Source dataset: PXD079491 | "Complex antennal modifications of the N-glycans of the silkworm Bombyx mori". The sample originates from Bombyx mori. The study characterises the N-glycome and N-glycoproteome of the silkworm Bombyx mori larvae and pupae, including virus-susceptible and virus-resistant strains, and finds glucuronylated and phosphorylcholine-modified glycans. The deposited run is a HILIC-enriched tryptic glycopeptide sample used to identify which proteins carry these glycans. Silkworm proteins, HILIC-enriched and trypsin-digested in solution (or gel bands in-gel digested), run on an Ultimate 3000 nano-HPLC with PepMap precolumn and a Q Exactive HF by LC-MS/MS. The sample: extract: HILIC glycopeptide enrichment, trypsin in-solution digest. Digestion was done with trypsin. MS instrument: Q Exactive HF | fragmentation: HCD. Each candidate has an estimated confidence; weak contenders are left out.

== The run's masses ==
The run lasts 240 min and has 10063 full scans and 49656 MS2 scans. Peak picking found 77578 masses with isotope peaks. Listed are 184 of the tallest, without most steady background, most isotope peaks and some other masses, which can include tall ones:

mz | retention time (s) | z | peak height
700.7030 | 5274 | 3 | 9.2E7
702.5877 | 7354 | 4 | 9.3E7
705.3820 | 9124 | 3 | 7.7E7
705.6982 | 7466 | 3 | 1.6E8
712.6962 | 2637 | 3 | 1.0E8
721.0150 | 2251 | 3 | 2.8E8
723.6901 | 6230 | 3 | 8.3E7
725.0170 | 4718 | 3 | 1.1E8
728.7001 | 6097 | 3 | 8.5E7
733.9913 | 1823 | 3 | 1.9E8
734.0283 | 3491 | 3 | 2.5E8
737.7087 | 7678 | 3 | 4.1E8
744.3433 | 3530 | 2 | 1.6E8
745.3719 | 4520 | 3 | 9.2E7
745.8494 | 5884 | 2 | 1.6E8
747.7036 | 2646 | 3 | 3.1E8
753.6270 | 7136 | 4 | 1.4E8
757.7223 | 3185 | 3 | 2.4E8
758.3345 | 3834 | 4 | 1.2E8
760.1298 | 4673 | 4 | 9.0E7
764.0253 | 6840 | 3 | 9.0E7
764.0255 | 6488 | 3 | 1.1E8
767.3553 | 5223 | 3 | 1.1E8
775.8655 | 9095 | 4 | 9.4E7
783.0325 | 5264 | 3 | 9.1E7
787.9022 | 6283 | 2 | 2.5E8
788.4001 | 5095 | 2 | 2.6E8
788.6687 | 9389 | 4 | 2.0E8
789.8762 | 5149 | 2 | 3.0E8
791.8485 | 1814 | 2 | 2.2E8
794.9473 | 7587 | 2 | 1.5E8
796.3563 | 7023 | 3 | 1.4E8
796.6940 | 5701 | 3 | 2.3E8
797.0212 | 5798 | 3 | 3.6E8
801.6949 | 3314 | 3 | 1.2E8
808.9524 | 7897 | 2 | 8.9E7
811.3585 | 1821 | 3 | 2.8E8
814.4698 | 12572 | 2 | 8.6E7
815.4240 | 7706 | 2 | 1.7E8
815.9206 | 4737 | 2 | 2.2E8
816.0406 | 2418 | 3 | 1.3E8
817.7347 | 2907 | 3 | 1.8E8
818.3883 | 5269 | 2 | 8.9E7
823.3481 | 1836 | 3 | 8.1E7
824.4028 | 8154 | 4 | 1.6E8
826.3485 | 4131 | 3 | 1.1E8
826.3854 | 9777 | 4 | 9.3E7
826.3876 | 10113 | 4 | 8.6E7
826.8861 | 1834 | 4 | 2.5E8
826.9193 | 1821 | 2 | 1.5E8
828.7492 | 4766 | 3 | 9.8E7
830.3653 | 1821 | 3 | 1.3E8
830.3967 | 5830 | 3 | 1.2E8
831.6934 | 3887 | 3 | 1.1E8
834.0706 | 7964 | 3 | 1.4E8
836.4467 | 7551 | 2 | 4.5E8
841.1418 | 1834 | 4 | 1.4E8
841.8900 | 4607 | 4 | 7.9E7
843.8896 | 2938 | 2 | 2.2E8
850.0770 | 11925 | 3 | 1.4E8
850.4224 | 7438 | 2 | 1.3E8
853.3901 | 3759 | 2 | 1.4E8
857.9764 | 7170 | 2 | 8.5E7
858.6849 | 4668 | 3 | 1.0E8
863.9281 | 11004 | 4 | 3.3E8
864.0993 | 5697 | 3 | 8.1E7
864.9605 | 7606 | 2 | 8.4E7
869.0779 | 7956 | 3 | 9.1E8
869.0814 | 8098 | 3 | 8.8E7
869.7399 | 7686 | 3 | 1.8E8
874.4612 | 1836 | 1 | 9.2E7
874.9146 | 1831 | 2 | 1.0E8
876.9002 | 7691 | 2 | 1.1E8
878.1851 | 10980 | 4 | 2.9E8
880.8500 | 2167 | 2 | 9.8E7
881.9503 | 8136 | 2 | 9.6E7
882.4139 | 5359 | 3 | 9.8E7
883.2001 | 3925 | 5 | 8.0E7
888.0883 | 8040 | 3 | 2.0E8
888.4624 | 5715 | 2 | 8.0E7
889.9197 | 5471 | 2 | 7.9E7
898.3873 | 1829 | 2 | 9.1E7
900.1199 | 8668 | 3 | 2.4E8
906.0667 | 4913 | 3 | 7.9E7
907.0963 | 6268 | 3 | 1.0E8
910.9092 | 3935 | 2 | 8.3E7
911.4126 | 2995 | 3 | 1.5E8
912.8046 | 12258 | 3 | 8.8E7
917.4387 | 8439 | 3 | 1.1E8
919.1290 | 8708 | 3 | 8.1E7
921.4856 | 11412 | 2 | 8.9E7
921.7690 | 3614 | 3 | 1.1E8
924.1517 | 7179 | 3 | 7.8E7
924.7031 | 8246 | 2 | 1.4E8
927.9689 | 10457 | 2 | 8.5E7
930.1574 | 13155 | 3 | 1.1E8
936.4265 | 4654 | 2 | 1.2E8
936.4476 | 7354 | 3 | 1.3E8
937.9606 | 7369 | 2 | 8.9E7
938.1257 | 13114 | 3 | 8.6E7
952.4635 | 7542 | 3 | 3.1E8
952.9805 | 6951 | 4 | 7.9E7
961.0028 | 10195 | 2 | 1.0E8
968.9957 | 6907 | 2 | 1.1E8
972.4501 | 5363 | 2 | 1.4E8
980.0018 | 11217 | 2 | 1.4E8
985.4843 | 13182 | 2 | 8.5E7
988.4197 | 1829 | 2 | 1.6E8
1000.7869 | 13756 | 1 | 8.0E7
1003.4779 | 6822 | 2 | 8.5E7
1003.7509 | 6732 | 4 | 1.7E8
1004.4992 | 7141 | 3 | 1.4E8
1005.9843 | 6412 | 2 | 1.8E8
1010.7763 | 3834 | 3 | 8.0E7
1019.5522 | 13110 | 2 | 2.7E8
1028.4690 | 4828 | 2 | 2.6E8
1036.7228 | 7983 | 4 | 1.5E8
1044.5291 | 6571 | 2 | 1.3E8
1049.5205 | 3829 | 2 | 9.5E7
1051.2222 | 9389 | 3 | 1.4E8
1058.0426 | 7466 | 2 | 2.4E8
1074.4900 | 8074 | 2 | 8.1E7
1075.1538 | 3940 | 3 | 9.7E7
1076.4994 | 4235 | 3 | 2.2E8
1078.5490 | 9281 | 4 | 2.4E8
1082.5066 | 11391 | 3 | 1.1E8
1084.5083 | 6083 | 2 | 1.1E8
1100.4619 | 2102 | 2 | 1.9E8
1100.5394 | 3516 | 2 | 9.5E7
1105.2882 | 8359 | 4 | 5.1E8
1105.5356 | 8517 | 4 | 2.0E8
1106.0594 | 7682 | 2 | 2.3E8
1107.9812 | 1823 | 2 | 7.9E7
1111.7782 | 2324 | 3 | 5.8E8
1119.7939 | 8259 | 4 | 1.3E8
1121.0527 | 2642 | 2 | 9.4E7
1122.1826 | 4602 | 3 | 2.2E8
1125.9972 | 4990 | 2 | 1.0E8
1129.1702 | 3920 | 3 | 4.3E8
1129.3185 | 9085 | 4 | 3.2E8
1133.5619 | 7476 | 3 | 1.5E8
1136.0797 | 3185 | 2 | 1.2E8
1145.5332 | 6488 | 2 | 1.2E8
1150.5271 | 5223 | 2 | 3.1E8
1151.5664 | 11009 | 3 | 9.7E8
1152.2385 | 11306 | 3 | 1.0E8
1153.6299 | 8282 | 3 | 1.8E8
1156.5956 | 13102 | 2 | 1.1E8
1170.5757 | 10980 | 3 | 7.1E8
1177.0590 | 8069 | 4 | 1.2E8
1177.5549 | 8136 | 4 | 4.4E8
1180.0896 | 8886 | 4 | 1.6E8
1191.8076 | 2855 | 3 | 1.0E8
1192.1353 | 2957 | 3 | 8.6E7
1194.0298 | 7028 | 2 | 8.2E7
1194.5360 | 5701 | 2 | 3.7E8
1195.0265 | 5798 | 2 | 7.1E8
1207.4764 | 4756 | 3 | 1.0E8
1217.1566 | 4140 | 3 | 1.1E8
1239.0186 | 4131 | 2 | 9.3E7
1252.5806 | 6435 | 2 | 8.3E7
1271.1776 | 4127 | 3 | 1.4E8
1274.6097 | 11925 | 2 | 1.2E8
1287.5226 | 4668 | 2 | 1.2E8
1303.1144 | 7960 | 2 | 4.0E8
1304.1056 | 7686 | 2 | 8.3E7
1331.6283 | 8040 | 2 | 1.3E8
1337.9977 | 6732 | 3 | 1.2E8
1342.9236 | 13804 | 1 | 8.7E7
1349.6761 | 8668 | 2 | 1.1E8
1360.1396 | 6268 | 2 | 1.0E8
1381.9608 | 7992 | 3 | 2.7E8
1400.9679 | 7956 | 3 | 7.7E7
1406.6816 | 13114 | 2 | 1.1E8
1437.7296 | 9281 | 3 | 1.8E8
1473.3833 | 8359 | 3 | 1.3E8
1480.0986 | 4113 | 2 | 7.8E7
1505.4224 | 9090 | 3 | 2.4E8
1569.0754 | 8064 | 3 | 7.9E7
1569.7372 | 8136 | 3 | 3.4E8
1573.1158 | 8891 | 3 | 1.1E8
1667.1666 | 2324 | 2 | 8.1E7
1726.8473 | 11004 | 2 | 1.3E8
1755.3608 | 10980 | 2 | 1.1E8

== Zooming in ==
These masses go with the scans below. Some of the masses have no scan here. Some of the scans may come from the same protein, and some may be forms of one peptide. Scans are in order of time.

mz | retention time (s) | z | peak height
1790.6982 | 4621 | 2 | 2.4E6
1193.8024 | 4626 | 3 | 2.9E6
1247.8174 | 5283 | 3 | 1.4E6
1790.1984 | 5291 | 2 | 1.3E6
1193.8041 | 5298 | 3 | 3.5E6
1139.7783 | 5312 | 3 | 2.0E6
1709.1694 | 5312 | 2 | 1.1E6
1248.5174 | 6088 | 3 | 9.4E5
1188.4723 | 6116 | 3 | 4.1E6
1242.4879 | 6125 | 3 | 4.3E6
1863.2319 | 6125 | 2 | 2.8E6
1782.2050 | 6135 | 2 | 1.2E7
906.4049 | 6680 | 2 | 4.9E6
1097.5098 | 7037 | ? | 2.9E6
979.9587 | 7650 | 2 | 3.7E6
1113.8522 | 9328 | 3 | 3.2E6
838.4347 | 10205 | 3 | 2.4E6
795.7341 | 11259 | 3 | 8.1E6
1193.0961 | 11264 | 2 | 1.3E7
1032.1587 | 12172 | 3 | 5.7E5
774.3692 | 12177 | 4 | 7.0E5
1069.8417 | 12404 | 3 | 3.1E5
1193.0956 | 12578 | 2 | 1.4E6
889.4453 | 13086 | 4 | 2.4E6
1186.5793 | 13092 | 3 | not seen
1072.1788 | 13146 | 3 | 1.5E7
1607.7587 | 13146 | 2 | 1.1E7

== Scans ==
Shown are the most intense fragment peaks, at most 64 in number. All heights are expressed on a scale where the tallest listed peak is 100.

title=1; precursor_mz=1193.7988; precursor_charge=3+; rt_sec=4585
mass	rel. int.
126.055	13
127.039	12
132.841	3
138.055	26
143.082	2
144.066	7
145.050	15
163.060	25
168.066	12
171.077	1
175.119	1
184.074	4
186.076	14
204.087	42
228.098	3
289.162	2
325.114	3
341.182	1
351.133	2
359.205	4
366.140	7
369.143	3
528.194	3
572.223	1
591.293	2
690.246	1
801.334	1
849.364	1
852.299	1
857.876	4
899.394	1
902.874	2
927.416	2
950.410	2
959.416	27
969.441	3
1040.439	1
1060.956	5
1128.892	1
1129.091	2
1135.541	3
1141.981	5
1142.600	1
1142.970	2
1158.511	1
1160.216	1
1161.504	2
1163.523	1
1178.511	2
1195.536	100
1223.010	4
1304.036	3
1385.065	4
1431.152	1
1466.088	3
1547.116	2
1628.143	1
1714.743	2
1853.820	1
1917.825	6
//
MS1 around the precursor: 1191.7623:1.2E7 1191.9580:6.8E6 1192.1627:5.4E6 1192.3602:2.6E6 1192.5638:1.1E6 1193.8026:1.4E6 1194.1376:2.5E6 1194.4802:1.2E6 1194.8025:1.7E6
Assigned peaks: 175.119 y1 +R; 359.205 y3 +PS; 591.293 y5 +TM; 801.334 y14 2+; 1161.504 b11-CH4SO; 138.055 HexNAc fragment; 144.066 HexNAc fragment; 168.066 HexNAc-2H2O; 186.076 HexNAc-H2O; 204.087 HexNAc; 366.140 HexHexNAc; 528.194 Hex2HexNAc; 857.876 Y0 2+; 959.416 Y1 2+; 1060.956 Y2 2+; 1141.981 Y3 2+; 1223.010 Y4 2+; 1304.036 Y5 2+; 1714.743 Y0; 1917.825 Y1
Candidates:
1. IPTDM(ox)FN(HexNAc2Hex9)SSDTMPSR, 0.90

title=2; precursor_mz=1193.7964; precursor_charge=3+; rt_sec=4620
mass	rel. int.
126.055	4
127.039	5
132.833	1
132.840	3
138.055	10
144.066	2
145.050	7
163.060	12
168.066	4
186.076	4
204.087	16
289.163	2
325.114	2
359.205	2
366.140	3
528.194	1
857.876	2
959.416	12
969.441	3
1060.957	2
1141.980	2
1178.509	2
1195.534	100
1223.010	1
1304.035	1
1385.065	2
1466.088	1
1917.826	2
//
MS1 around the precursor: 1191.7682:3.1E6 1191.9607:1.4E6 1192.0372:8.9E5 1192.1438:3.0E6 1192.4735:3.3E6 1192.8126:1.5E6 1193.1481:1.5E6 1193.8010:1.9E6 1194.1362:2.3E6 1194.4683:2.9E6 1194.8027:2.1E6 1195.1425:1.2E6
Assigned peaks: no ion series assigned
Candidates: unassigned

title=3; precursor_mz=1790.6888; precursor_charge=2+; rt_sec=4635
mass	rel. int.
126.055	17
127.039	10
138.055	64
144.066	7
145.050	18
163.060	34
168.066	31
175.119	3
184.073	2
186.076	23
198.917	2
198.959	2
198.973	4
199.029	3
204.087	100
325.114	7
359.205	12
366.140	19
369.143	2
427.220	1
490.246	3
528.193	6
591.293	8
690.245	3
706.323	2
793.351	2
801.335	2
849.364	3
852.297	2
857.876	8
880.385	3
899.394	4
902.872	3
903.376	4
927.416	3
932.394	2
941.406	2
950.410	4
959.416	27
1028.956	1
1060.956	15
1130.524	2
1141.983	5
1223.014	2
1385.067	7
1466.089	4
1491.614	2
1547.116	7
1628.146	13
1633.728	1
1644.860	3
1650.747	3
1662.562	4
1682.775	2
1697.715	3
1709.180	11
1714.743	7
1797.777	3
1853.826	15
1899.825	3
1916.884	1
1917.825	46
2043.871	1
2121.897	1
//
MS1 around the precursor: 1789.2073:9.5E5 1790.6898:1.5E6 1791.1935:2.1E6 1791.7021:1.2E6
Assigned peaks: 175.119 y1 +R; 359.205 y3 +PS; 490.246 y4 +M; 591.293 y5 +T; 706.323 y6 +D; 793.351 y7 +S; 880.385 y8 +S; 801.335 y14 2+; 427.220 b4; 138.055 HexNAc fragment; 144.066 HexNAc fragment; 168.066 HexNAc-2H2O; 186.076 HexNAc-H2O; 204.087 HexNAc; 366.140 HexHexNAc; 528.193 Hex2HexNAc; 857.876 Y0 2+; 959.416 Y1 2+; 1060.956 Y2 2+; 1141.983 Y3 2+; 1223.014 Y4 2+; 1714.743 Y0; 1917.825 Y1
Candidates:
1. IPTDM(ox)FN(HexNAc2Hex9)SSDTMPSR at M+1, 0.90

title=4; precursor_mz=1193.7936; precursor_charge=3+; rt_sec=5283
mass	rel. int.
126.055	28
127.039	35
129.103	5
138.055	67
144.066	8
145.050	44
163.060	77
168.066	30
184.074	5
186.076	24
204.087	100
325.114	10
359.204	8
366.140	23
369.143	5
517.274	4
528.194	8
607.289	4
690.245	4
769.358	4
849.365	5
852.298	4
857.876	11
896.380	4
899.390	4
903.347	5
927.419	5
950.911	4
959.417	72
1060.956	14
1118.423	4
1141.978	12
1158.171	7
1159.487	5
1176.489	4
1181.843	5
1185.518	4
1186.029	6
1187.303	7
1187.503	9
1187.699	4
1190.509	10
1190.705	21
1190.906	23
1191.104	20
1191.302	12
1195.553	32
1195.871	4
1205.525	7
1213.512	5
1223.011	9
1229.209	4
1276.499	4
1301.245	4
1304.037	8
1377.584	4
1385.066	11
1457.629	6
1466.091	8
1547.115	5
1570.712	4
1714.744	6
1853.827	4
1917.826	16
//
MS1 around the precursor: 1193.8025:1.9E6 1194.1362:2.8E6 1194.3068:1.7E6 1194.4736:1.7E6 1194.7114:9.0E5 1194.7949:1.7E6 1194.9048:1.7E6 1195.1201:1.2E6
Assigned peaks: 359.204 y3 +PSR; 607.289 y5 +TM(ox); 896.380 y8 +SSD; 138.055 HexNAc fragment; 144.066 HexNAc fragment; 168.066 HexNAc-2H2O; 186.076 HexNAc-H2O; 204.087 HexNAc; 366.140 HexHexNAc; 528.194 Hex2HexNAc; 857.876 Y0 2+; 959.417 Y1 2+; 1060.956 Y2 2+; 1141.978 Y3 2+; 1223.011 Y4 2+; 1304.037 Y5 2+; 1714.744 Y0; 1917.826 Y1
Candidates:
1. IPTDMFN(HexNAc2Hex9)SSDTM(ox)PSR, 0.90

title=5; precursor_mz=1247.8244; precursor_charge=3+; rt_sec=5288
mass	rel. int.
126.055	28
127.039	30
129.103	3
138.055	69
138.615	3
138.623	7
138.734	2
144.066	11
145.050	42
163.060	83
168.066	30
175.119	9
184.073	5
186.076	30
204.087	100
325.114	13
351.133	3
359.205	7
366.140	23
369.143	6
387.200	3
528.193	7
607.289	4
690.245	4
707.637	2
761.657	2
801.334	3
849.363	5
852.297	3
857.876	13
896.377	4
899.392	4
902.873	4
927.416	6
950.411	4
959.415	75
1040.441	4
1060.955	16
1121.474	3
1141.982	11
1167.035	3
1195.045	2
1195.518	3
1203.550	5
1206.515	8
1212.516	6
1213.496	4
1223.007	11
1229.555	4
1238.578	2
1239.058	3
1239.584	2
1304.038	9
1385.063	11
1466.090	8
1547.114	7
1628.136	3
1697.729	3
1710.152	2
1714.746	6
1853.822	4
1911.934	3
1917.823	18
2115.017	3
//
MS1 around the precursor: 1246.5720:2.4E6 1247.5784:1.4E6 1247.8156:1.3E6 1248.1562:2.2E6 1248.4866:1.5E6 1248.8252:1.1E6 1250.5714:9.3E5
Assigned peaks: 175.119 y1 +R; 359.205 y3 +PS; 607.289 y5 +TM(ox); 896.377 y8 +SSD; 801.334 y14 2+; 138.055 HexNAc fragment; 144.066 HexNAc fragment; 168.066 HexNAc-2H2O; 186.076 HexNAc-H2O; 204.087 HexNAc; 366.140 HexHexNAc; 528.193 Hex2HexNAc; 707.637 Y2 3+; 761.657 Y3 3+; 857.876 Y0 2+; 959.415 Y1 2+; 1060.955 Y2 2+; 1141.982 Y3 2+; 1223.007 Y4 2+; 1304.038 Y5 2+; 1714.746 Y0; 1917.823 Y1
Candidates:
1. IPTDMFNSSDTM(ox)PSR carrying about 2027 Da of N-glycan of unsettled composition, 0.90

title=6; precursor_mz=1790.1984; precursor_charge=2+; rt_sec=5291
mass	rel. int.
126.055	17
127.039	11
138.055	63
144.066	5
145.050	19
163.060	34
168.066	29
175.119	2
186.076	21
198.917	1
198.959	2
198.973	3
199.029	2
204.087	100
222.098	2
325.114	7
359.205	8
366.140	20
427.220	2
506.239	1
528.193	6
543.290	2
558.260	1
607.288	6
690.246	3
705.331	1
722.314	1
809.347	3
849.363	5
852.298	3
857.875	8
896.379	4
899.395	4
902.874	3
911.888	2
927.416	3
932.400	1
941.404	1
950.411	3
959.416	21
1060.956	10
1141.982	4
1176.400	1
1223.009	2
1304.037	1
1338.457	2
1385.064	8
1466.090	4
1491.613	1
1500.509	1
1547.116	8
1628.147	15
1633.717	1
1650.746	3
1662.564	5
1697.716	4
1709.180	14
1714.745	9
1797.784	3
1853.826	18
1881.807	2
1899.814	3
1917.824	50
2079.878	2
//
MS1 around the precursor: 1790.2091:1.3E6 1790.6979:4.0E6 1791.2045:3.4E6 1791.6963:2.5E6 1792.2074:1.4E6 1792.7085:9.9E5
Assigned peaks: 175.119 y1 +R; 359.205 y3 +PS; 506.239 y4 +M(ox); 607.288 y5 +T; 722.314 y6 +D; 809.347 y7 +S; 896.379 y8 +S; 427.220 b4; 558.260 b5 +M; 705.331 b6 +F; 543.290 y5-CH4SO; 138.055 HexNAc fragment; 144.066 HexNAc fragment; 168.066 HexNAc-2H2O; 186.076 HexNAc-H2O; 204.087 HexNAc; 366.140 HexHexNAc; 528.193 Hex2HexNAc; 857.875 Y0 2+; 959.416 Y1 2+; 1060.956 Y2 2+; 1141.982 Y3 2+; 1223.009 Y4 2+; 1304.037 Y5 2+; 1714.745 Y0; 1917.824 Y1
Candidates:
1. IPTDMFN(HexNAc2Hex9)SSDTM(ox)PSR, 0.90

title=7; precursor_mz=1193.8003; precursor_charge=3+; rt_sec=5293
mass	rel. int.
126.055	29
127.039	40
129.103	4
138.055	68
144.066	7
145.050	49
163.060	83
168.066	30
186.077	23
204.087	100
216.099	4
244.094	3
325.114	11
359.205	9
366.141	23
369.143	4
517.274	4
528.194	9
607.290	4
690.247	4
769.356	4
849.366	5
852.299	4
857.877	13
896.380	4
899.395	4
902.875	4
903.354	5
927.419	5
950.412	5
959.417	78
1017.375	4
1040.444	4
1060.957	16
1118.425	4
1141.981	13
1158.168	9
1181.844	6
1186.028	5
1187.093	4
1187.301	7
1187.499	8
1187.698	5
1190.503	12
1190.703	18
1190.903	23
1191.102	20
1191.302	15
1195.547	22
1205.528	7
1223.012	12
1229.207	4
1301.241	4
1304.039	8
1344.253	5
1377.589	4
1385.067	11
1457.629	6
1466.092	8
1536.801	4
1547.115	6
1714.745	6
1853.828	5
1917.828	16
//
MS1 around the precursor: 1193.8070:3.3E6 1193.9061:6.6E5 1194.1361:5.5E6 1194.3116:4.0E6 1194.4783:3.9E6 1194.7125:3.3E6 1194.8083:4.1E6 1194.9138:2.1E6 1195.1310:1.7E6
Assigned peaks: 359.205 y3 +PSR; 607.290 y5 +TM(ox); 896.380 y8 +SSD; 138.055 HexNAc fragment; 144.066 HexNAc fragment; 168.066 HexNAc-2H2O; 186.077 HexNAc-H2O; 204.087 HexNAc; 366.141 HexHexNAc; 528.194 Hex2HexNAc; 857.877 Y0 2+; 959.417 Y1 2+; 1060.957 Y2 2+; 1141.981 Y3 2+; 1223.012 Y4 2+; 1304.039 Y5 2+; 1714.745 Y0; 1917.828 Y1
Candidates:
1. IPTDMFN(HexNAc2Hex9)SSDTM(ox)PSR, 0.90

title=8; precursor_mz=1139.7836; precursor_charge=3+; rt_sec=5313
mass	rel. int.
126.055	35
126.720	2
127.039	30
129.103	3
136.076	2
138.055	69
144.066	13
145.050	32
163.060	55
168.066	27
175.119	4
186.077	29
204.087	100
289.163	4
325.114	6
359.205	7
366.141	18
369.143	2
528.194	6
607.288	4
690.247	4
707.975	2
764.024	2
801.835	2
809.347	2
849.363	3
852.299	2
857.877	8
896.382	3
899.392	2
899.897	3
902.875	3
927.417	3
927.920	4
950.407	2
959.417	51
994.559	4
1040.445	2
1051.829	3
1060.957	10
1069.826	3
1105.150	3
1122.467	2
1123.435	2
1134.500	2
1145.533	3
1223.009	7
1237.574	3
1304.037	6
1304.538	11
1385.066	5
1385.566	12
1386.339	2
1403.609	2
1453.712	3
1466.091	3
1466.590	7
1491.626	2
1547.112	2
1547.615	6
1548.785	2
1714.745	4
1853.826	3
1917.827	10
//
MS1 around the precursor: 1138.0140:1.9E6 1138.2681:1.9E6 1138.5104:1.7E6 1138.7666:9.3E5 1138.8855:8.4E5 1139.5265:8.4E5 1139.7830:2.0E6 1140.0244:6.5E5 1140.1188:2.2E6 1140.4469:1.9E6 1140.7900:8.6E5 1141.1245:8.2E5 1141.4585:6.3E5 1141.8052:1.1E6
Assigned peaks: 175.119 y1 +R; 359.205 y3 +PS; 607.288 y5 +TM(ox); 809.347 y7 +SD; 896.382 y8 +S; 138.055 HexNAc fragment; 144.066 HexNAc fragment; 168.066 HexNAc-2H2O; 186.077 HexNAc-H2O; 204.087 HexNAc; 366.141 HexHexNAc; 528.194 Hex2HexNAc; 857.877 Y0 2+; 959.417 Y1 2+; 1060.957 Y2 2+; 1223.009 Y4 2+; 1304.037 Y5 2+; 1714.745 Y0; 1917.827 Y1; 1304.538 Y5 2+ M+1
Candidates:
1. IPTDMFN(HexNAc2Hex8)SSDTM(ox)PSR, 0.90

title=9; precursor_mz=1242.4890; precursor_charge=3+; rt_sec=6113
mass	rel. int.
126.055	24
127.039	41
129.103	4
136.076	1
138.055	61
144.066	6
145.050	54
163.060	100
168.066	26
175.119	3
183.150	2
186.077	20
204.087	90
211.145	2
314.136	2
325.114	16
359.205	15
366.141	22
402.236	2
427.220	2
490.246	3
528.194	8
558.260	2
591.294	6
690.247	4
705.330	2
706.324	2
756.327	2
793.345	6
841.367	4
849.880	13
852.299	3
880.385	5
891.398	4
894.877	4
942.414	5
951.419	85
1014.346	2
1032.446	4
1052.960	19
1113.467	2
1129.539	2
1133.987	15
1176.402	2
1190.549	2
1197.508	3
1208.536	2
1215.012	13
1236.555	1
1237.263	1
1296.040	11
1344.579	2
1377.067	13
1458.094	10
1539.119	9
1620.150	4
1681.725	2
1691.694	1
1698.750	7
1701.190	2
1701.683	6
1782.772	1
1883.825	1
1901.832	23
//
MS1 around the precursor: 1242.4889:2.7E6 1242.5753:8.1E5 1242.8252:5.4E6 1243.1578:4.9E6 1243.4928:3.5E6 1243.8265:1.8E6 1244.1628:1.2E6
Assigned peaks: 175.119 y1 +R; 359.205 y3 +PS; 490.246 y4 +M; 591.294 y5 +T; 706.324 y6 +D; 880.385 y8 +SS; 211.145 b2 +IP; 427.220 b4 +TD; 558.260 b5 +M; 705.330 b6 +F; 183.150 a2; 138.055 HexNAc fragment; 144.066 HexNAc fragment; 168.066 HexNAc-2H2O; 186.077 HexNAc-H2O; 204.087 HexNAc; 366.141 HexHexNAc; 528.194 Hex2HexNAc; 756.327 Y3 3+; 849.880 Y0 2+; 951.419 Y1 2+; 1052.960 Y2 2+; 1133.987 Y3 2+; 1215.012 Y4 2+; 1296.040 Y5 2+; 1698.750 Y0; 1901.832 Y1; 314.136 int(PTD)
Candidates:
1. IPTDMFN(HexNAc2Hex10)SSDTMPSR, 0.90

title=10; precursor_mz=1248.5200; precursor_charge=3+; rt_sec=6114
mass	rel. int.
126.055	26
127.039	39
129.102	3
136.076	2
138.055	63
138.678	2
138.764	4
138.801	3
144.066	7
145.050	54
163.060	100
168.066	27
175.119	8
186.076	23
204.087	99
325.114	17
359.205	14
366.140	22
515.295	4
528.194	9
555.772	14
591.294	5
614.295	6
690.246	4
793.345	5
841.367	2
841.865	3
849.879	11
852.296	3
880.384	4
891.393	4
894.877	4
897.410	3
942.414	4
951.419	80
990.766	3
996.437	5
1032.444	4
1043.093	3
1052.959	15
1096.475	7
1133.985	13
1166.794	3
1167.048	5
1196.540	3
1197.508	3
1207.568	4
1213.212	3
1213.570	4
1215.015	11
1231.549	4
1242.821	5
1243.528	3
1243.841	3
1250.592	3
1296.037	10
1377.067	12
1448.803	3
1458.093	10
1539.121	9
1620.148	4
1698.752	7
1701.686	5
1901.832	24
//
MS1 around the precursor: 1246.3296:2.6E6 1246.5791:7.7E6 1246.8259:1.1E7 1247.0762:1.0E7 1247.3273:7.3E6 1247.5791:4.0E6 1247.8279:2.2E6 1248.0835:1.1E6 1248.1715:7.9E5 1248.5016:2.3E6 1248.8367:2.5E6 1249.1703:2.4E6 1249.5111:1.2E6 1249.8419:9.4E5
Assigned peaks: 175.119 y1 +R; 359.205 y3 +PS; 591.294 y5 +TM; 793.345 y7 +SD; 880.384 y8 +S; 138.055 HexNAc fragment; 144.066 HexNAc fragment; 168.066 HexNAc-2H2O; 186.076 HexNAc-H2O; 204.087 HexNAc; 366.140 HexHexNAc; 528.194 Hex2HexNAc; 849.879 Y0 2+; 951.419 Y1 2+; 1052.959 Y2 2+; 1133.985 Y3 2+; 1215.015 Y4 2+; 1296.037 Y5 2+; 1698.752 Y0; 1901.832 Y1
Candidates:
1. IPTDMFNSSDTMPSR carrying about 2044 Da of N-glycan of unsettled composition, taking the precursor as the M+1 isotope peak, 0.90

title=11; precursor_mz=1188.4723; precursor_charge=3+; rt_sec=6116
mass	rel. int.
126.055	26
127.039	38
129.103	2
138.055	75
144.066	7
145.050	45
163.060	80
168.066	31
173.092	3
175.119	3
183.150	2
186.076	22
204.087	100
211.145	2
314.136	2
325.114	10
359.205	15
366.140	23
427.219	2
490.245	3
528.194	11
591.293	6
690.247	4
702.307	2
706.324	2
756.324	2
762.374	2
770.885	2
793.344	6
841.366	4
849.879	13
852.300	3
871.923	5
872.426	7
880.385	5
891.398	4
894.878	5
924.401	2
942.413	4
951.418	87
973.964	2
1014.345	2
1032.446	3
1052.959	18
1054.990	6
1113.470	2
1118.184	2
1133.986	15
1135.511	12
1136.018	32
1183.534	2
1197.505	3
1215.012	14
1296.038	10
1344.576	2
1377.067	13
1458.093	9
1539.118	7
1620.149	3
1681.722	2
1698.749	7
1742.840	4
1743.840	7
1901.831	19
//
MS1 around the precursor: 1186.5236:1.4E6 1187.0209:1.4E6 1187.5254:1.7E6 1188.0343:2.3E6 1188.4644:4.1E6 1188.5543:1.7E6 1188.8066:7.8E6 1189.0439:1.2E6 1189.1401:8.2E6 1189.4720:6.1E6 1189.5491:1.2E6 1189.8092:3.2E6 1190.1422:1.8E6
Assigned peaks: 175.119 y1 +R; 359.205 y3 +PS; 490.245 y4 +M; 591.293 y5 +T; 706.324 y6 +D; 880.385 y8 +SS; 211.145 b2 +IP; 427.219 b4 +TD; 183.150 a2; 138.055 HexNAc fragment; 144.066 HexNAc fragment; 168.066 HexNAc-2H2O; 186.076 HexNAc-H2O; 204.087 HexNAc; 366.140 HexHexNAc; 528.194 Hex2HexNAc; 702.307 Y2 3+; 756.324 Y3 3+; 849.879 Y0 2+; 951.418 Y1 2+; 1052.959 Y2 2+; 1133.986 Y3 2+; 1215.012 Y4 2+; 1296.038 Y5 2+; 1698.749 Y0; 1901.831 Y1; 314.136 int(PTD)
Candidates:
1. IPTDMFN(HexNAc2Hex9)SSDTMPSR, 0.90

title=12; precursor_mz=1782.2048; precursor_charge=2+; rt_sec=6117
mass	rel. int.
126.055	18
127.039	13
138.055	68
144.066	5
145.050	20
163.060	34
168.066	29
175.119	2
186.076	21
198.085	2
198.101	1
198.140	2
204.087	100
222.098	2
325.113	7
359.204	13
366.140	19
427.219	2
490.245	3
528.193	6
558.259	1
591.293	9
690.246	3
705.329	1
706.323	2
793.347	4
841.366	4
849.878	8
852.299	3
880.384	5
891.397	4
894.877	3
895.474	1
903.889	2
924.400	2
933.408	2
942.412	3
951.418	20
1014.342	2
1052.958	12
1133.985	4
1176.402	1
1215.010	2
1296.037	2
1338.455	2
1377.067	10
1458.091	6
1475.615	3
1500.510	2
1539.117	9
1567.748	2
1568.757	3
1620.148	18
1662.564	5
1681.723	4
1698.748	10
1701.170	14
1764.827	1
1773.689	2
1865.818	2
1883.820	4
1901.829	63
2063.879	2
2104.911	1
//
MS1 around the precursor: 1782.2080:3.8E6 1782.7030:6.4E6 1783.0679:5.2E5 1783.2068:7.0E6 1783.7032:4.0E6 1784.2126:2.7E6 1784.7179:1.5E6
Assigned peaks: 175.119 y1 +R; 359.204 y3 +PS; 490.245 y4 +M; 591.293 y5 +T; 706.323 y6 +D; 793.347 y7 +S; 880.384 y8 +S; 427.219 b4; 558.259 b5 +M; 705.329 b6 +F; 138.055 HexNAc fragment; 144.066 HexNAc fragment; 168.066 HexNAc-2H2O; 186.076 HexNAc-H2O; 204.087 HexNAc; 366.140 HexHexNAc; 528.193 Hex2HexNAc; 849.878 Y0 2+; 951.418 Y1 2+; 1052.958 Y2 2+; 1133.985 Y3 2+; 1215.010 Y4 2+; 1296.037 Y5 2+; 1698.748 Y0; 1901.829 Y1; 2104.911 Y2
Candidates:
1. IPTDMFN(HexNAc2Hex9)SSDTMPSR, 0.90

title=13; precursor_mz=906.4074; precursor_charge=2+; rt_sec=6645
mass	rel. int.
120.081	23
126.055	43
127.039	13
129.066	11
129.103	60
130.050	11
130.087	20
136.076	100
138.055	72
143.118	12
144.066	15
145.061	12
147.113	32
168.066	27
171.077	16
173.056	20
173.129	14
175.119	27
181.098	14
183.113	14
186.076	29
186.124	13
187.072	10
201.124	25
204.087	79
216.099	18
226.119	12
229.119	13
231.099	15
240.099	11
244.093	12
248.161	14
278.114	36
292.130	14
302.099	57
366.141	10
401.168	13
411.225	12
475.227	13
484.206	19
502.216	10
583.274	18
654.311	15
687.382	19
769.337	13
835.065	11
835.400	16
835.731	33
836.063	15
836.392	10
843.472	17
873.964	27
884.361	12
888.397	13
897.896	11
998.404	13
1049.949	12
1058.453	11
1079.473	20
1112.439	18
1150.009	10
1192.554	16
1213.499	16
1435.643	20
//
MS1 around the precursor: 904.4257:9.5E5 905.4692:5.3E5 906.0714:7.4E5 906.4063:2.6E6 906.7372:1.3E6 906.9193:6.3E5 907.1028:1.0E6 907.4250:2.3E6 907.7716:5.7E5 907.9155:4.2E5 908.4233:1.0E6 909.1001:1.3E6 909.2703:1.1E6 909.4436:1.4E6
Assigned peaks: 147.113 y1 +K; 1079.473 y8; 1192.554 y9 +I; 1435.643 y11 +NE; 278.114 b2 +YN; 129.103 y1-H2O; 130.087 y1-NH3; 897.896 precursor-NH3 2+; 136.076 imm. Y
Candidates:
1. YNVNEINYEAEYYK, 0.75

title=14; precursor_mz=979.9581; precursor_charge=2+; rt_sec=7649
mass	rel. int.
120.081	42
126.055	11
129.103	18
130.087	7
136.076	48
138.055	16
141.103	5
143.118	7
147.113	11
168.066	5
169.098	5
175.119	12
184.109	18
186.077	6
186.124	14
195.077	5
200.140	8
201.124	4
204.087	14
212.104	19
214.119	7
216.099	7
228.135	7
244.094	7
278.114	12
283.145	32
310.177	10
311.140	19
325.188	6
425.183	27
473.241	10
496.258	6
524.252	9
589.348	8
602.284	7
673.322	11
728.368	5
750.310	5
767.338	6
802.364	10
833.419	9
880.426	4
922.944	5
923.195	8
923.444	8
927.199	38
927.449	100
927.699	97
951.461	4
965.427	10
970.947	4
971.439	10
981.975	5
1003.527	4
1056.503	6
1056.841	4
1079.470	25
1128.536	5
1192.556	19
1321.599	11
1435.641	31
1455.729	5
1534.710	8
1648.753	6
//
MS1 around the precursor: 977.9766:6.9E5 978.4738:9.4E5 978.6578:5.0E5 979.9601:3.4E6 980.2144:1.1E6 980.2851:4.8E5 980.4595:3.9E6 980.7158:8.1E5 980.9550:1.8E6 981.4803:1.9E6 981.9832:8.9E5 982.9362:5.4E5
Assigned peaks: 147.113 y1 +K; 310.177 y2 +Y; 473.241 y3 +Y; 602.284 y4 +E; 673.322 y5 +A; 802.364 y6 +E; 965.427 y7 +Y; 1079.470 y8 +N; 1192.556 y9 +I; 1321.599 y10 +E; 1435.641 y11 +N; 1534.710 y12 +V; 1648.753 y13 +N; 311.140 b2 +FY; 425.183 b3 +N; 524.252 b4 +V; 767.338 b6 +NE; 880.426 b7 +I; 129.103 y1-H2O; 130.087 y1-NH3; 750.310 b6-NH3; 283.145 a2; 496.258 a4; 970.947 precursor-H2O 2+; 971.439 precursor-NH3 2+; 186.124 int(NV-CO); 200.140 int(IN-CO); 214.119 int(NV); 216.099 int(NE-CO); 228.135 int(IN); 244.094 int(NE); 278.114 int(YN); 120.081 imm. F; 136.076 imm. Y
Candidates:
1. FYNVNEINYEAEYYK, 0.99

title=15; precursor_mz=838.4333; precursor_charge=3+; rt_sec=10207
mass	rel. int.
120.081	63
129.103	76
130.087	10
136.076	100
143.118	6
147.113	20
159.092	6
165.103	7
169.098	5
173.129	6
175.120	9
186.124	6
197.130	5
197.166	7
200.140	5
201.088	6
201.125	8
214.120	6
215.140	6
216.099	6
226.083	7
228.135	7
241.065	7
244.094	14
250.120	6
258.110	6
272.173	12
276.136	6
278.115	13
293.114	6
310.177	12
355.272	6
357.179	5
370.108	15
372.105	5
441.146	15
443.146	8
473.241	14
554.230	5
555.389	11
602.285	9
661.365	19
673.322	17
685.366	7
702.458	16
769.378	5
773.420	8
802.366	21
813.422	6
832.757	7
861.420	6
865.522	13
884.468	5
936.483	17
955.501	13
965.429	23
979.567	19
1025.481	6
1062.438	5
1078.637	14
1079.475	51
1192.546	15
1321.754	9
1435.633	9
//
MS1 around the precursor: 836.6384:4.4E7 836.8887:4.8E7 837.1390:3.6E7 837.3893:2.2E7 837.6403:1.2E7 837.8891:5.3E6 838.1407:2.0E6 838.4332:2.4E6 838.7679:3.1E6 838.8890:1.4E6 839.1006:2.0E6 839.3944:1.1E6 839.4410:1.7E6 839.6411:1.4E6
Against scan 14, this peptide measures about 554.38 Da heavier. The peaks in common include that scan's y2, y3, y4, y5, y6, y7, y8 and y11. Moved by the same mass: that scan's b2 to 865.522 (b7 here), b3 to 979.567 (b8 here), b4 to 1078.637 (b9 here).
Assigned peaks: 147.113 y1 +K; 310.177 y2 +Y; 473.241 y3 +Y; 602.285 y4 +E; 673.322 y5 +A; 802.366 y6 +E; 965.429 y7 +Y; 1079.475 y8 +N; 1435.633 y11 +NEI; 355.272 b3 +KIL; 555.389 b5 +SL; 702.458 b6 +F; 865.522 b7 +Y; 979.567 b8 +N; 1078.637 b9 +V; 661.365 b11 2+ +NE; 129.103 y1-H2O; 130.087 y1-NH3; 1062.438 y8-NH3; 832.757 precursor-NH3 3+; 173.129 int(LS-CO); 186.124 int(NV-CO); 200.140 int(IN-CO); 201.088 int(EA); 201.125 int(LS); 214.120 int(NV); 216.099 int(NE-CO); 226.083 int(NE-H2O); 228.135 int(IN); 244.094 int(NE); 250.120 int(YN-CO); 278.115 int(YN); 293.114 int(YE); 357.179 int(NEI); 120.081 imm. F; 136.076 imm. Y
Candidates:
1. KILSLFYNVNEINYEAEYYK, 0.99

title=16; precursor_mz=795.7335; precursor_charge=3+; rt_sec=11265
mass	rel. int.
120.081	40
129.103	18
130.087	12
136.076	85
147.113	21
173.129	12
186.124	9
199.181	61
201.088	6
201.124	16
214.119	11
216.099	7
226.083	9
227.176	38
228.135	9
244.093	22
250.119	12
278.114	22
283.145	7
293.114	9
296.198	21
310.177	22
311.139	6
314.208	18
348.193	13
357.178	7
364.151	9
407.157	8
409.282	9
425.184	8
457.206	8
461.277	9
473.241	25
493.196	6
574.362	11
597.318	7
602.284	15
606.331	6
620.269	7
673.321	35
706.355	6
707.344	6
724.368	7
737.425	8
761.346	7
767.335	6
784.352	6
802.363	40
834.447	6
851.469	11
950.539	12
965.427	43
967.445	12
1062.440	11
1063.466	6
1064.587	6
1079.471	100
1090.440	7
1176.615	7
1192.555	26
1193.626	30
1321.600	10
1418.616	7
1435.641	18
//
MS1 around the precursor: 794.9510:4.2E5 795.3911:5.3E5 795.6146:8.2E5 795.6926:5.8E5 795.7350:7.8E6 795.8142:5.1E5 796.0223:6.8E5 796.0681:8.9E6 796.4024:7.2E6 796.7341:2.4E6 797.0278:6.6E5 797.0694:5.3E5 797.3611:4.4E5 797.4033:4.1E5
Compared with scan 15, this peptide measures about 128.10 Da lighter. Recurring here: that scan's y2, y3, y4, y5, y6, y7, y8 and y11. Moved by the same mass: scan 15's b3 to 227.176 (b2 here), b6 to 574.362 (b5 here), b7 to 737.425 (b6 here), b8 to 851.469 (b7 here), b9 to 950.539 (b8 here).
Assigned peaks: 147.113 y1 +K; 310.177 y2 +Y; 473.241 y3 +Y; 602.284 y4 +E; 673.321 y5 +A; 802.363 y6 +E; 965.427 y7 +Y; 1079.471 y8 +N; 1192.555 y9 +I; 1321.600 y10 +E; 1435.641 y11 +N; 227.176 b2 +IL; 314.208 b3 +S; 574.362 b5 +LF; 737.425 b6 +Y; 851.469 b7 +N; 950.539 b8 +V; 1064.587 b9 +N; 1193.626 b10 +E; 129.103 y1-H2O; 130.087 y1-NH3; 784.352 y6-H2O; 1062.440 y8-NH3; 1418.616 y11-NH3; 296.198 b3-H2O; 409.282 b4-H2O; 834.447 b7-NH3; 199.181 a2; 173.129 int(LS-CO); 186.124 int(NV-CO); 201.088 int(EA); 201.124 int(LS); 214.119 int(NV); 216.099 int(NE-CO); 226.083 int(NE-H2O); 228.135 int(IN); 244.093 int(NE); 250.119 int(YN-CO); 278.114 int(YN); 283.145 int(FY-CO); 293.114 int(YE); 311.139 int(FY); 348.193 int(SLF); 357.178 int(NEI); 364.151 int(YEA); 407.157 int(NYE); 425.184 int(FYN); 457.206 int(NVNE); 461.277 int(LSLF); 493.196 int(YEAE); 120.081 imm. F; 136.076 imm. Y
Candidates:
1. ILSLFYNVNEINYEAEYYK, 0.99

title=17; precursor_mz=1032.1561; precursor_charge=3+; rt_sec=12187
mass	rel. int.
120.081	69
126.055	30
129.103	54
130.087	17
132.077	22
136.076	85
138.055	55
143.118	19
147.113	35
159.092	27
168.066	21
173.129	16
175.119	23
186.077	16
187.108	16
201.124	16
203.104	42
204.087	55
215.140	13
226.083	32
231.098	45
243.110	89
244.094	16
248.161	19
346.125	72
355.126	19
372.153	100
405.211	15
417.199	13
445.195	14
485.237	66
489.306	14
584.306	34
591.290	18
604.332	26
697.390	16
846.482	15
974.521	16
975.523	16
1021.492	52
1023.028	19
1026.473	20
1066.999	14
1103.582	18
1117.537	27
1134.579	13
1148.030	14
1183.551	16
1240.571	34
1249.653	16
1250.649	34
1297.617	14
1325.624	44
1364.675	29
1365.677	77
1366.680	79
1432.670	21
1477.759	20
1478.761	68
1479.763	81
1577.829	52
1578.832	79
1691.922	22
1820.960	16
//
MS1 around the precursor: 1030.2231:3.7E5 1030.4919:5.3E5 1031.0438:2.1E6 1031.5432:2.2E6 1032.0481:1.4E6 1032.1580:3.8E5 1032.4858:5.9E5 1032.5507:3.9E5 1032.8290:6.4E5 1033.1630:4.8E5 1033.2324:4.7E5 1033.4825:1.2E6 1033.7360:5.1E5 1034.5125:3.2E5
Assigned peaks: 147.113 y1 +K; 405.211 y4 +NSG; 591.290 y5 +W; 1021.492 y8 +PFW; 1134.579 y9 +L; 1148.030 y17 2+; 1183.551 y18 2+ +A; 1240.571 y19 2+ +N; 1325.624 y21 2+ +GL; 1432.670 y23 2+ +DV; 231.098 b2 +TE; 346.125 b3 +D; 445.195 b4 +V; 129.103 y1-H2O; 130.087 y1-NH3; 187.108 y2-NH3; 203.104 a2; 417.199 a4; 1026.473 precursor-NH3 3+; 120.081 imm. F; 136.076 imm. Y; 159.092 imm. W
Candidates:
1. TEDVGLNAYYYYFHSHLPFWWNSGK, 0.90

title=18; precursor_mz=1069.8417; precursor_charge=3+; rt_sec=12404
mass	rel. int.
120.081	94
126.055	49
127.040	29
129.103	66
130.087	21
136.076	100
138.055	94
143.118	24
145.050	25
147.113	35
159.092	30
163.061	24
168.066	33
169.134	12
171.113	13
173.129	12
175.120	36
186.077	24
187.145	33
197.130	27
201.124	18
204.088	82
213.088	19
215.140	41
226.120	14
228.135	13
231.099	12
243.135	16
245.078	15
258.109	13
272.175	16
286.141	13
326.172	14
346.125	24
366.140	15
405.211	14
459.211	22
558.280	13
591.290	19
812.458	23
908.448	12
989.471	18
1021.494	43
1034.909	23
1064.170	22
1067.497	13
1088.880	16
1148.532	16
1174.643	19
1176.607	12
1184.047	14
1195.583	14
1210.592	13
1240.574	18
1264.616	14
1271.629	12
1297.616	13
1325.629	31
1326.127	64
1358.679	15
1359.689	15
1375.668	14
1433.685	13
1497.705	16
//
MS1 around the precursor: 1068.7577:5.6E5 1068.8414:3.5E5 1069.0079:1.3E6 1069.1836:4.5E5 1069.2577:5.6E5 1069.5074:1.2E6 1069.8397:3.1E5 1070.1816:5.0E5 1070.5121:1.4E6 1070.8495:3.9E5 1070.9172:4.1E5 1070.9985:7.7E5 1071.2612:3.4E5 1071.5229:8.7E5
Compared with scan 17, the neutral mass is about 113.06 Da heavier. Shared peaks include that scan's y1, y4, y5, y8, y19 2+ and y21 2+.
Assigned peaks: 147.113 y1 +K; 405.211 y4 +NSG; 591.290 y5 +W; 1021.494 y8 +PFW; 1271.629 y10 +HL; 1358.679 y11 +S; 1240.574 y19 2+; 1325.629 y21 2+ +GL; 215.140 b2 +LT; 459.211 b4 +ED; 558.280 b5 +V; 129.103 y1-H2O; 130.087 y1-NH3; 197.130 b2-H2O; 326.172 b3-H2O; 187.145 a2; 1064.170 precursor-NH3 3+; 346.125 int(TED); 120.081 imm. F; 136.076 imm. Y; 159.092 imm. W; 1326.127 y21 2+ M+1; 1359.689 y11 M+1
Candidates:
1. LTEDVGLNAYYYYFHSHLPFWWNSGK, 0.90

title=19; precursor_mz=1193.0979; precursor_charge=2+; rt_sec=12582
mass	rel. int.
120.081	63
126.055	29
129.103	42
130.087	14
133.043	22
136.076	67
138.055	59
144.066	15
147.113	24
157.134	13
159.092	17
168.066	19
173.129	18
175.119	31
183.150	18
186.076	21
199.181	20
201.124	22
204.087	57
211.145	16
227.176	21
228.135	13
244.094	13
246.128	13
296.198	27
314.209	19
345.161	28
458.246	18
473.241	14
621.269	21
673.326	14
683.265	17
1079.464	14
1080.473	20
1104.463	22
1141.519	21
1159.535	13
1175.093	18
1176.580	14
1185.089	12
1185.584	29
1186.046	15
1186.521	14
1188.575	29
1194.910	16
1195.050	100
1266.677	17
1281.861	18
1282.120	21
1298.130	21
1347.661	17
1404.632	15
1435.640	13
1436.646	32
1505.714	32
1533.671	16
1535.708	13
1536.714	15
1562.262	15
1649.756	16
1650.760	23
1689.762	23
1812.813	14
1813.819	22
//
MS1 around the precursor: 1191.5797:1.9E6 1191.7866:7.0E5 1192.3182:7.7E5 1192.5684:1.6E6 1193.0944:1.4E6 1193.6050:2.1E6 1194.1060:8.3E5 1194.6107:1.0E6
The same neutral mass as scan 16, at another charge, but 22 min later. Recurring here: scan 16's b2, b3, y1, y3, y5, y8 and y11.
Assigned peaks: 147.113 y1 +K; 473.241 y3 +YY; 673.326 y5 +AE; 1079.464 y8 +NYE; 1435.640 y11 +NEI; 227.176 b2 +IL; 314.209 b3 +S; 129.103 y1-H2O; 130.087 y1-NH3; 296.198 b3-H2O; 199.181 a2; 120.081 imm. F; 136.076 imm. Y
Candidates:
1. ILSLFYNVNEINYEAEYYK, 0.90

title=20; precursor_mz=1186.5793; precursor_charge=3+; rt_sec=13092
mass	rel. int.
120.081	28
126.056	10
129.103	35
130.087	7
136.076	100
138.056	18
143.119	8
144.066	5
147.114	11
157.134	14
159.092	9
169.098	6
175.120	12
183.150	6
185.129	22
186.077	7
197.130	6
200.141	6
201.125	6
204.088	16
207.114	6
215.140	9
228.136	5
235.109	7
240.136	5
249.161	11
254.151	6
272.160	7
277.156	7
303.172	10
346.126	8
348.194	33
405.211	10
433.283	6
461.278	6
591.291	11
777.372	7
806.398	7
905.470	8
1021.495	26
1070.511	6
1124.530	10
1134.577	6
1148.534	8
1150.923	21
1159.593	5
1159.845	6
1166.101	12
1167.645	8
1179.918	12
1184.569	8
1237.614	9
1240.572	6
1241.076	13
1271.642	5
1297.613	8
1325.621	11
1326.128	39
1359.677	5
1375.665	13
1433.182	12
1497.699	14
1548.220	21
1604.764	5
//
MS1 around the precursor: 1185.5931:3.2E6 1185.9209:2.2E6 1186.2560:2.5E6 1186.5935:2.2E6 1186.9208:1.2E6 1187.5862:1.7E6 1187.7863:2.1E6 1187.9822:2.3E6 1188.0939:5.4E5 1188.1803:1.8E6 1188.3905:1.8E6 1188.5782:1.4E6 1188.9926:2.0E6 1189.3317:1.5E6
Assigned peaks: 147.114 y1 +K; 405.211 y4 +NSG; 591.291 y5 +W; 777.372 y6 +W; 1021.495 y8 +PF; 1134.577 y9 +L; 1271.642 y10 +H; 1241.076 y19 2+; 1297.613 y20 2+ +L; 1326.128 y21 2+ +G; 1375.665 y22 2+ +V; 1433.182 y23 2+ +D; 1497.699 y24 2+ +E; 1548.220 y25 2+ +T; 1604.764 y26 2+ +L; 1124.530 y27 3+ +Y; 185.129 b2 +IA; 348.194 b3 +Y; 461.278 b4 +L; 806.398 b7 +TED; 905.470 b8 +V; 129.103 y1-H2O; 130.087 y1-NH3; 157.134 a2; 433.283 a4; 1179.918 precursor-H2O 3+; 197.130 int(LT-H2O); 207.114 int(AY-CO); 215.140 int(LT); 235.109 int(AY); 249.161 int(YL-CO); 277.156 int(YL); 346.126 int(TED); 120.081 imm. F; 136.076 imm. Y; 159.092 imm. W
Candidates:
1. IAYLTEDVGLN(deam)AYYYYFHSHLPFWWNSGK at M+2, 0.90

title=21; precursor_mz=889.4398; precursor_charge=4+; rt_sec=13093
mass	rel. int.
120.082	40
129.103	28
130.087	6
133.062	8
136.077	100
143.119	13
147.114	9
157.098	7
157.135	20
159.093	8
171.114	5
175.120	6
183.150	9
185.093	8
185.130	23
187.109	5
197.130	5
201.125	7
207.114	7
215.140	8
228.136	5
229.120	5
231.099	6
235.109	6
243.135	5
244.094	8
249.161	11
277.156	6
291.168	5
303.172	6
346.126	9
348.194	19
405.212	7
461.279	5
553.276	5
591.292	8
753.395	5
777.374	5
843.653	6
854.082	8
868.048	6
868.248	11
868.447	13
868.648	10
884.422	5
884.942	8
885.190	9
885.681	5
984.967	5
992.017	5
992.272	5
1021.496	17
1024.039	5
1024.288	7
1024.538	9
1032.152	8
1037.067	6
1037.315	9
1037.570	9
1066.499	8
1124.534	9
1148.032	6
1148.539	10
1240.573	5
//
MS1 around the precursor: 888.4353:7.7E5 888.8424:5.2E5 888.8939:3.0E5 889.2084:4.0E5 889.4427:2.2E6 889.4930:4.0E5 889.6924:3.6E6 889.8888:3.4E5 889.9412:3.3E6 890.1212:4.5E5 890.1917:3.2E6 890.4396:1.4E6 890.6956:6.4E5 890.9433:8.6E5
Compared with scan 18, the neutral mass is about 347.23 Da heavier. Recurring here: that scan's y1, y4, y5, y8 and y19 2+.
Assigned peaks: 147.114 y1 +K; 291.168 y3 +SG; 405.212 y4 +N; 591.292 y5 +W; 777.374 y6 +W; 1021.496 y8 +PF; 984.967 y15 2+; 1066.499 y16 2+ +Y; 1148.032 y17 2+ +Y; 1240.573 y19 2+ +NA; 1032.152 y25 3+; 185.130 b2 +IA; 348.194 b3 +Y; 461.279 b4 +L; 129.103 y1-H2O; 130.087 y1-NH3; 187.109 y2-NH3; 157.135 a2; 143.119 int(GL-CO); 157.098 int(VG); 171.114 int(GL); 197.130 int(LT-H2O); 207.114 int(AY-CO); 215.140 int(LT); 228.136 int(LN); 231.099 int(TE); 235.109 int(AY); 249.161 int(YL-CO); 277.156 int(YL); 346.126 int(TED); 120.082 imm. F; 136.077 imm. Y; 159.093 imm. W; 1148.539 y17 2+ M+1
Candidates:
1. IAYLTEDVGLNAYYYYFHSHLPFWWNSGK, 0.90

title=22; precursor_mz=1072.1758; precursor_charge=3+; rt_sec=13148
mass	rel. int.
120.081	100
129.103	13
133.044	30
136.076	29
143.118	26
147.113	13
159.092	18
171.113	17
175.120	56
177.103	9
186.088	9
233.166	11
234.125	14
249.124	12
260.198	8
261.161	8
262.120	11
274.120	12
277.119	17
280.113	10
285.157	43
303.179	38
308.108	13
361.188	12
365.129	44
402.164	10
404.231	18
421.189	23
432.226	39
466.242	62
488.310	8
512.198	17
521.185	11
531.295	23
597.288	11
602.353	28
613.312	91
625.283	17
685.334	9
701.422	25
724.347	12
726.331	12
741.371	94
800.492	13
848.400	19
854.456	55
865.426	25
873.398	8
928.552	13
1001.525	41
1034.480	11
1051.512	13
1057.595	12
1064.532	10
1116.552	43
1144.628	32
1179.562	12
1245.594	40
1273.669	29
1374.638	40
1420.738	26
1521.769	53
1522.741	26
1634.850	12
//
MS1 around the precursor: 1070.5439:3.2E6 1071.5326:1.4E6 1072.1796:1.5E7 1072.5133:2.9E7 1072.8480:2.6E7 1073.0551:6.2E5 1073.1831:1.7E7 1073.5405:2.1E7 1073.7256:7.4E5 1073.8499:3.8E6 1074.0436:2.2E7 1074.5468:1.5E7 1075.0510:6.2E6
Assigned peaks: 175.120 y1 +R; 303.179 y2 +Q; 466.242 y3 +Y; 613.312 y4 +F; 741.371 y5 +Q; 854.456 y6 +L; 1001.525 y7 +F; 1116.552 y8 +D; 1245.594 y9 +E; 1374.638 y10 +E; 171.113 b2 +AV; 285.157 b3 +N; 432.226 b4 +F; 531.295 b5 +V; 865.426 b8 +GNY; 1051.512 b9 +W; 1179.562 b10 +Q; 724.347 y5-NH3; 685.334 b7-NH3; 848.400 b8-NH3; 1034.480 b9-NH3; 143.118 a2; 404.231 a4; 186.088 int(NA); 233.166 int(LF-CO); 234.125 int(NF-CO); 249.124 int(FE-CO); 261.161 int(LF); 262.120 int(NF); 277.119 int(FE); 361.188 int(VNF); 402.164 int(TNAD); 120.081 imm. F; 136.076 imm. Y; 159.092 imm. W
Candidates:
1. AVNFVGNYWQTNADLFEEDFLQFYQR, 0.99

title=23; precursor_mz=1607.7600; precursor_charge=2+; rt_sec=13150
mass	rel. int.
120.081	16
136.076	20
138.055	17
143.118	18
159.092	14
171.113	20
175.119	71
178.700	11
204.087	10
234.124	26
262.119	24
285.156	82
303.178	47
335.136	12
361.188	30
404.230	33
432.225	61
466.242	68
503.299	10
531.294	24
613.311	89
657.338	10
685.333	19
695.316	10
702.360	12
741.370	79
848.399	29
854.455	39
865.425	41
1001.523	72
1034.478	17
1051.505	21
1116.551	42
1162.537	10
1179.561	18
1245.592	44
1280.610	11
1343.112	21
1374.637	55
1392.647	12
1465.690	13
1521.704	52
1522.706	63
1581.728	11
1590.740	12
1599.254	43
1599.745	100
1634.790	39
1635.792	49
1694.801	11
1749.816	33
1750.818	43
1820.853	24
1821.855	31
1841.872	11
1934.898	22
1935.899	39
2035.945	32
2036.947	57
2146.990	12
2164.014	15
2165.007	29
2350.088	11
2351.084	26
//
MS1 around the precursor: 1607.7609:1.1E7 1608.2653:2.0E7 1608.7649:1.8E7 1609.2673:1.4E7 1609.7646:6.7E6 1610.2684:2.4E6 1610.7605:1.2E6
The same neutral mass as scan 22, at another charge and at about the same time. The peaks in common include that scan's y3, y4, y5, y6, y7, y8, y9 and y10.
Assigned peaks: 175.119 y1 +R; 303.178 y2 +Q; 466.242 y3 +Y; 613.311 y4 +F; 741.370 y5 +Q; 854.455 y6 +L; 1001.523 y7 +F; 1116.551 y8 +D; 1245.592 y9 +E; 1374.637 y10 +E; 1521.704 y11 +F; 1634.790 y12 +L; 1749.816 y13 +D; 1820.853 y14 +A; 1934.898 y15 +N; 2035.945 y16 +T; 2164.014 y17 +Q; 2350.088 y18 +W; 1522.706 y24 2+; 171.113 b2 +AV; 285.156 b3 +N; 432.225 b4 +F; 531.294 b5 +V; 702.360 b7 +GN; 865.425 b8 +Y; 1051.505 b9 +W; 1179.561 b10 +Q; 1280.610 b11 +T; 1465.690 b13 +NA; 2146.990 y17-NH3; 685.333 b7-NH3; 848.399 b8-NH3; 1034.478 b9-NH3; 1162.537 b10-NH3; 143.118 a2; 404.230 a4; 503.299 a5; 1599.254 precursor-NH3 2+; 234.124 int(NF-CO); 262.119 int(NF); 335.136 int(GNY); 361.188 int(VNF); 120.081 imm. F; 136.076 imm. Y; 159.092 imm. W; 1599.745 precursor-NH3 2+ M+1; 1635.792 y12 M+1; 1750.818 y13 M+1; 1821.855 y14 M+1; 1935.899 y15 M+1; 2036.947 y16 M+1; 2165.007 y17 M+1; 2351.084 y18 M+1
Candidates:
1. AVNFVGNYWQTNADLFEEDFLQFYQR, 0.99

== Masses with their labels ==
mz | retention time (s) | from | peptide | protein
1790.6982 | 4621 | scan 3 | IPTDM(ox)FN(HexNAc2Hex9)SSDTMPSR at M+1 | Arylphorin (G9I6Y1)
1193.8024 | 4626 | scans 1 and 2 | IPTDM(ox)FN(HexNAc2Hex9)SSDTMPSR | Arylphorin (G9I6Y1)
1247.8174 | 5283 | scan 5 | IPTDMFNSSDTM(ox)PSR plus an N-glycan near 2027 Da; its composition is open | Arylphorin (G9I6Y1)
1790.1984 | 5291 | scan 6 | IPTDMFN(HexNAc2Hex9)SSDTM(ox)PSR | Arylphorin (G9I6Y1)
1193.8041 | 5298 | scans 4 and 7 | IPTDMFN(HexNAc2Hex9)SSDTM(ox)PSR | Arylphorin (G9I6Y1)
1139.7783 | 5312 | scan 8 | IPTDMFN(HexNAc2Hex8)SSDTM(ox)PSR | Arylphorin (G9I6Y1)
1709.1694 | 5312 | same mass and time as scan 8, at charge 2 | IPTDMFN(HexNAc2Hex8)SSDTM(ox)PSR | Arylphorin (G9I6Y1)
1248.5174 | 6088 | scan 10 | IPTDMFNSSDTMPSR, glycosylated (about 2044 Da of glycan, composition uncertain), taking the precursor as the M+1 isotope peak | Arylphorin (G9I6Y1)
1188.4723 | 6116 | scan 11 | IPTDMFN(HexNAc2Hex9)SSDTMPSR | Arylphorin (G9I6Y1)
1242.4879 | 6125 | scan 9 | IPTDMFN(HexNAc2Hex10)SSDTMPSR | Arylphorin (G9I6Y1)
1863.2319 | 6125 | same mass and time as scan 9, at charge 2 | IPTDMFN(HexNAc2Hex10)SSDTMPSR | Arylphorin (G9I6Y1)
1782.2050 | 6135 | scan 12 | IPTDMFN(HexNAc2Hex9)SSDTMPSR | Arylphorin (G9I6Y1)
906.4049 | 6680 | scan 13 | YNVNEINYEAEYYK (uncertain) | Arylphorin (G9I6Y1), if the peptide is right
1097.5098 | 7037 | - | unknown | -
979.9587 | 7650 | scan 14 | FYNVNEINYEAEYYK | Arylphorin (G9I6Y1)
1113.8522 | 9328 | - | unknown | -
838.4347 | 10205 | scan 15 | KILSLFYNVNEINYEAEYYK | Arylphorin (G9I6Y1)
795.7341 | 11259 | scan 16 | ILSLFYNVNEINYEAEYYK | Arylphorin (G9I6Y1)
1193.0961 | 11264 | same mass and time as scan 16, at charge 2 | ILSLFYNVNEINYEAEYYK | Arylphorin (G9I6Y1)
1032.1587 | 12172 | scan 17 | TEDVGLNAYYYYFHSHLPFWWNSGK | Arylphorin (G9I6Y1)
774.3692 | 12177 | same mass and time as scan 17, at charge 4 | TEDVGLNAYYYYFHSHLPFWWNSGK | Arylphorin (G9I6Y1)
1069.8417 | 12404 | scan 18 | LTEDVGLNAYYYYFHSHLPFWWNSGK | Arylphorin (G9I6Y1)
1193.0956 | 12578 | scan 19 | ILSLFYNVNEINYEAEYYK | Arylphorin (G9I6Y1)
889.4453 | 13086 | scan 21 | IAYLTEDVGLNAYYYYFHSHLPFWWNSGK | Arylphorin (G9I6Y1)
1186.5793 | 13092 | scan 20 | IAYLTEDVGLN(deam)AYYYYFHSHLPFWWNSGK at M+2 | Arylphorin (G9I6Y1)
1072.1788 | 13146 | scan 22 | AVNFVGNYWQTNADLFEEDFLQFYQR | Arylphorin (G9I6Y1)
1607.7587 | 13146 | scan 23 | AVNFVGNYWQTNADLFEEDFLQFYQR | Arylphorin (G9I6Y1)

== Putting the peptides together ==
- Scans 1, 3, 4, 5, 6, 7, 8, 9, 10, 11, 12, 14, 15, 16, 17, 18, 19, 20, 21, 22 and 23: 8 peptides of Arylphorin (100862800, G9I6Y1). These scans cover residues 37-56, 222-250, 360-385 and 592-606 of its 696 residues. Scan 13 may belong here too.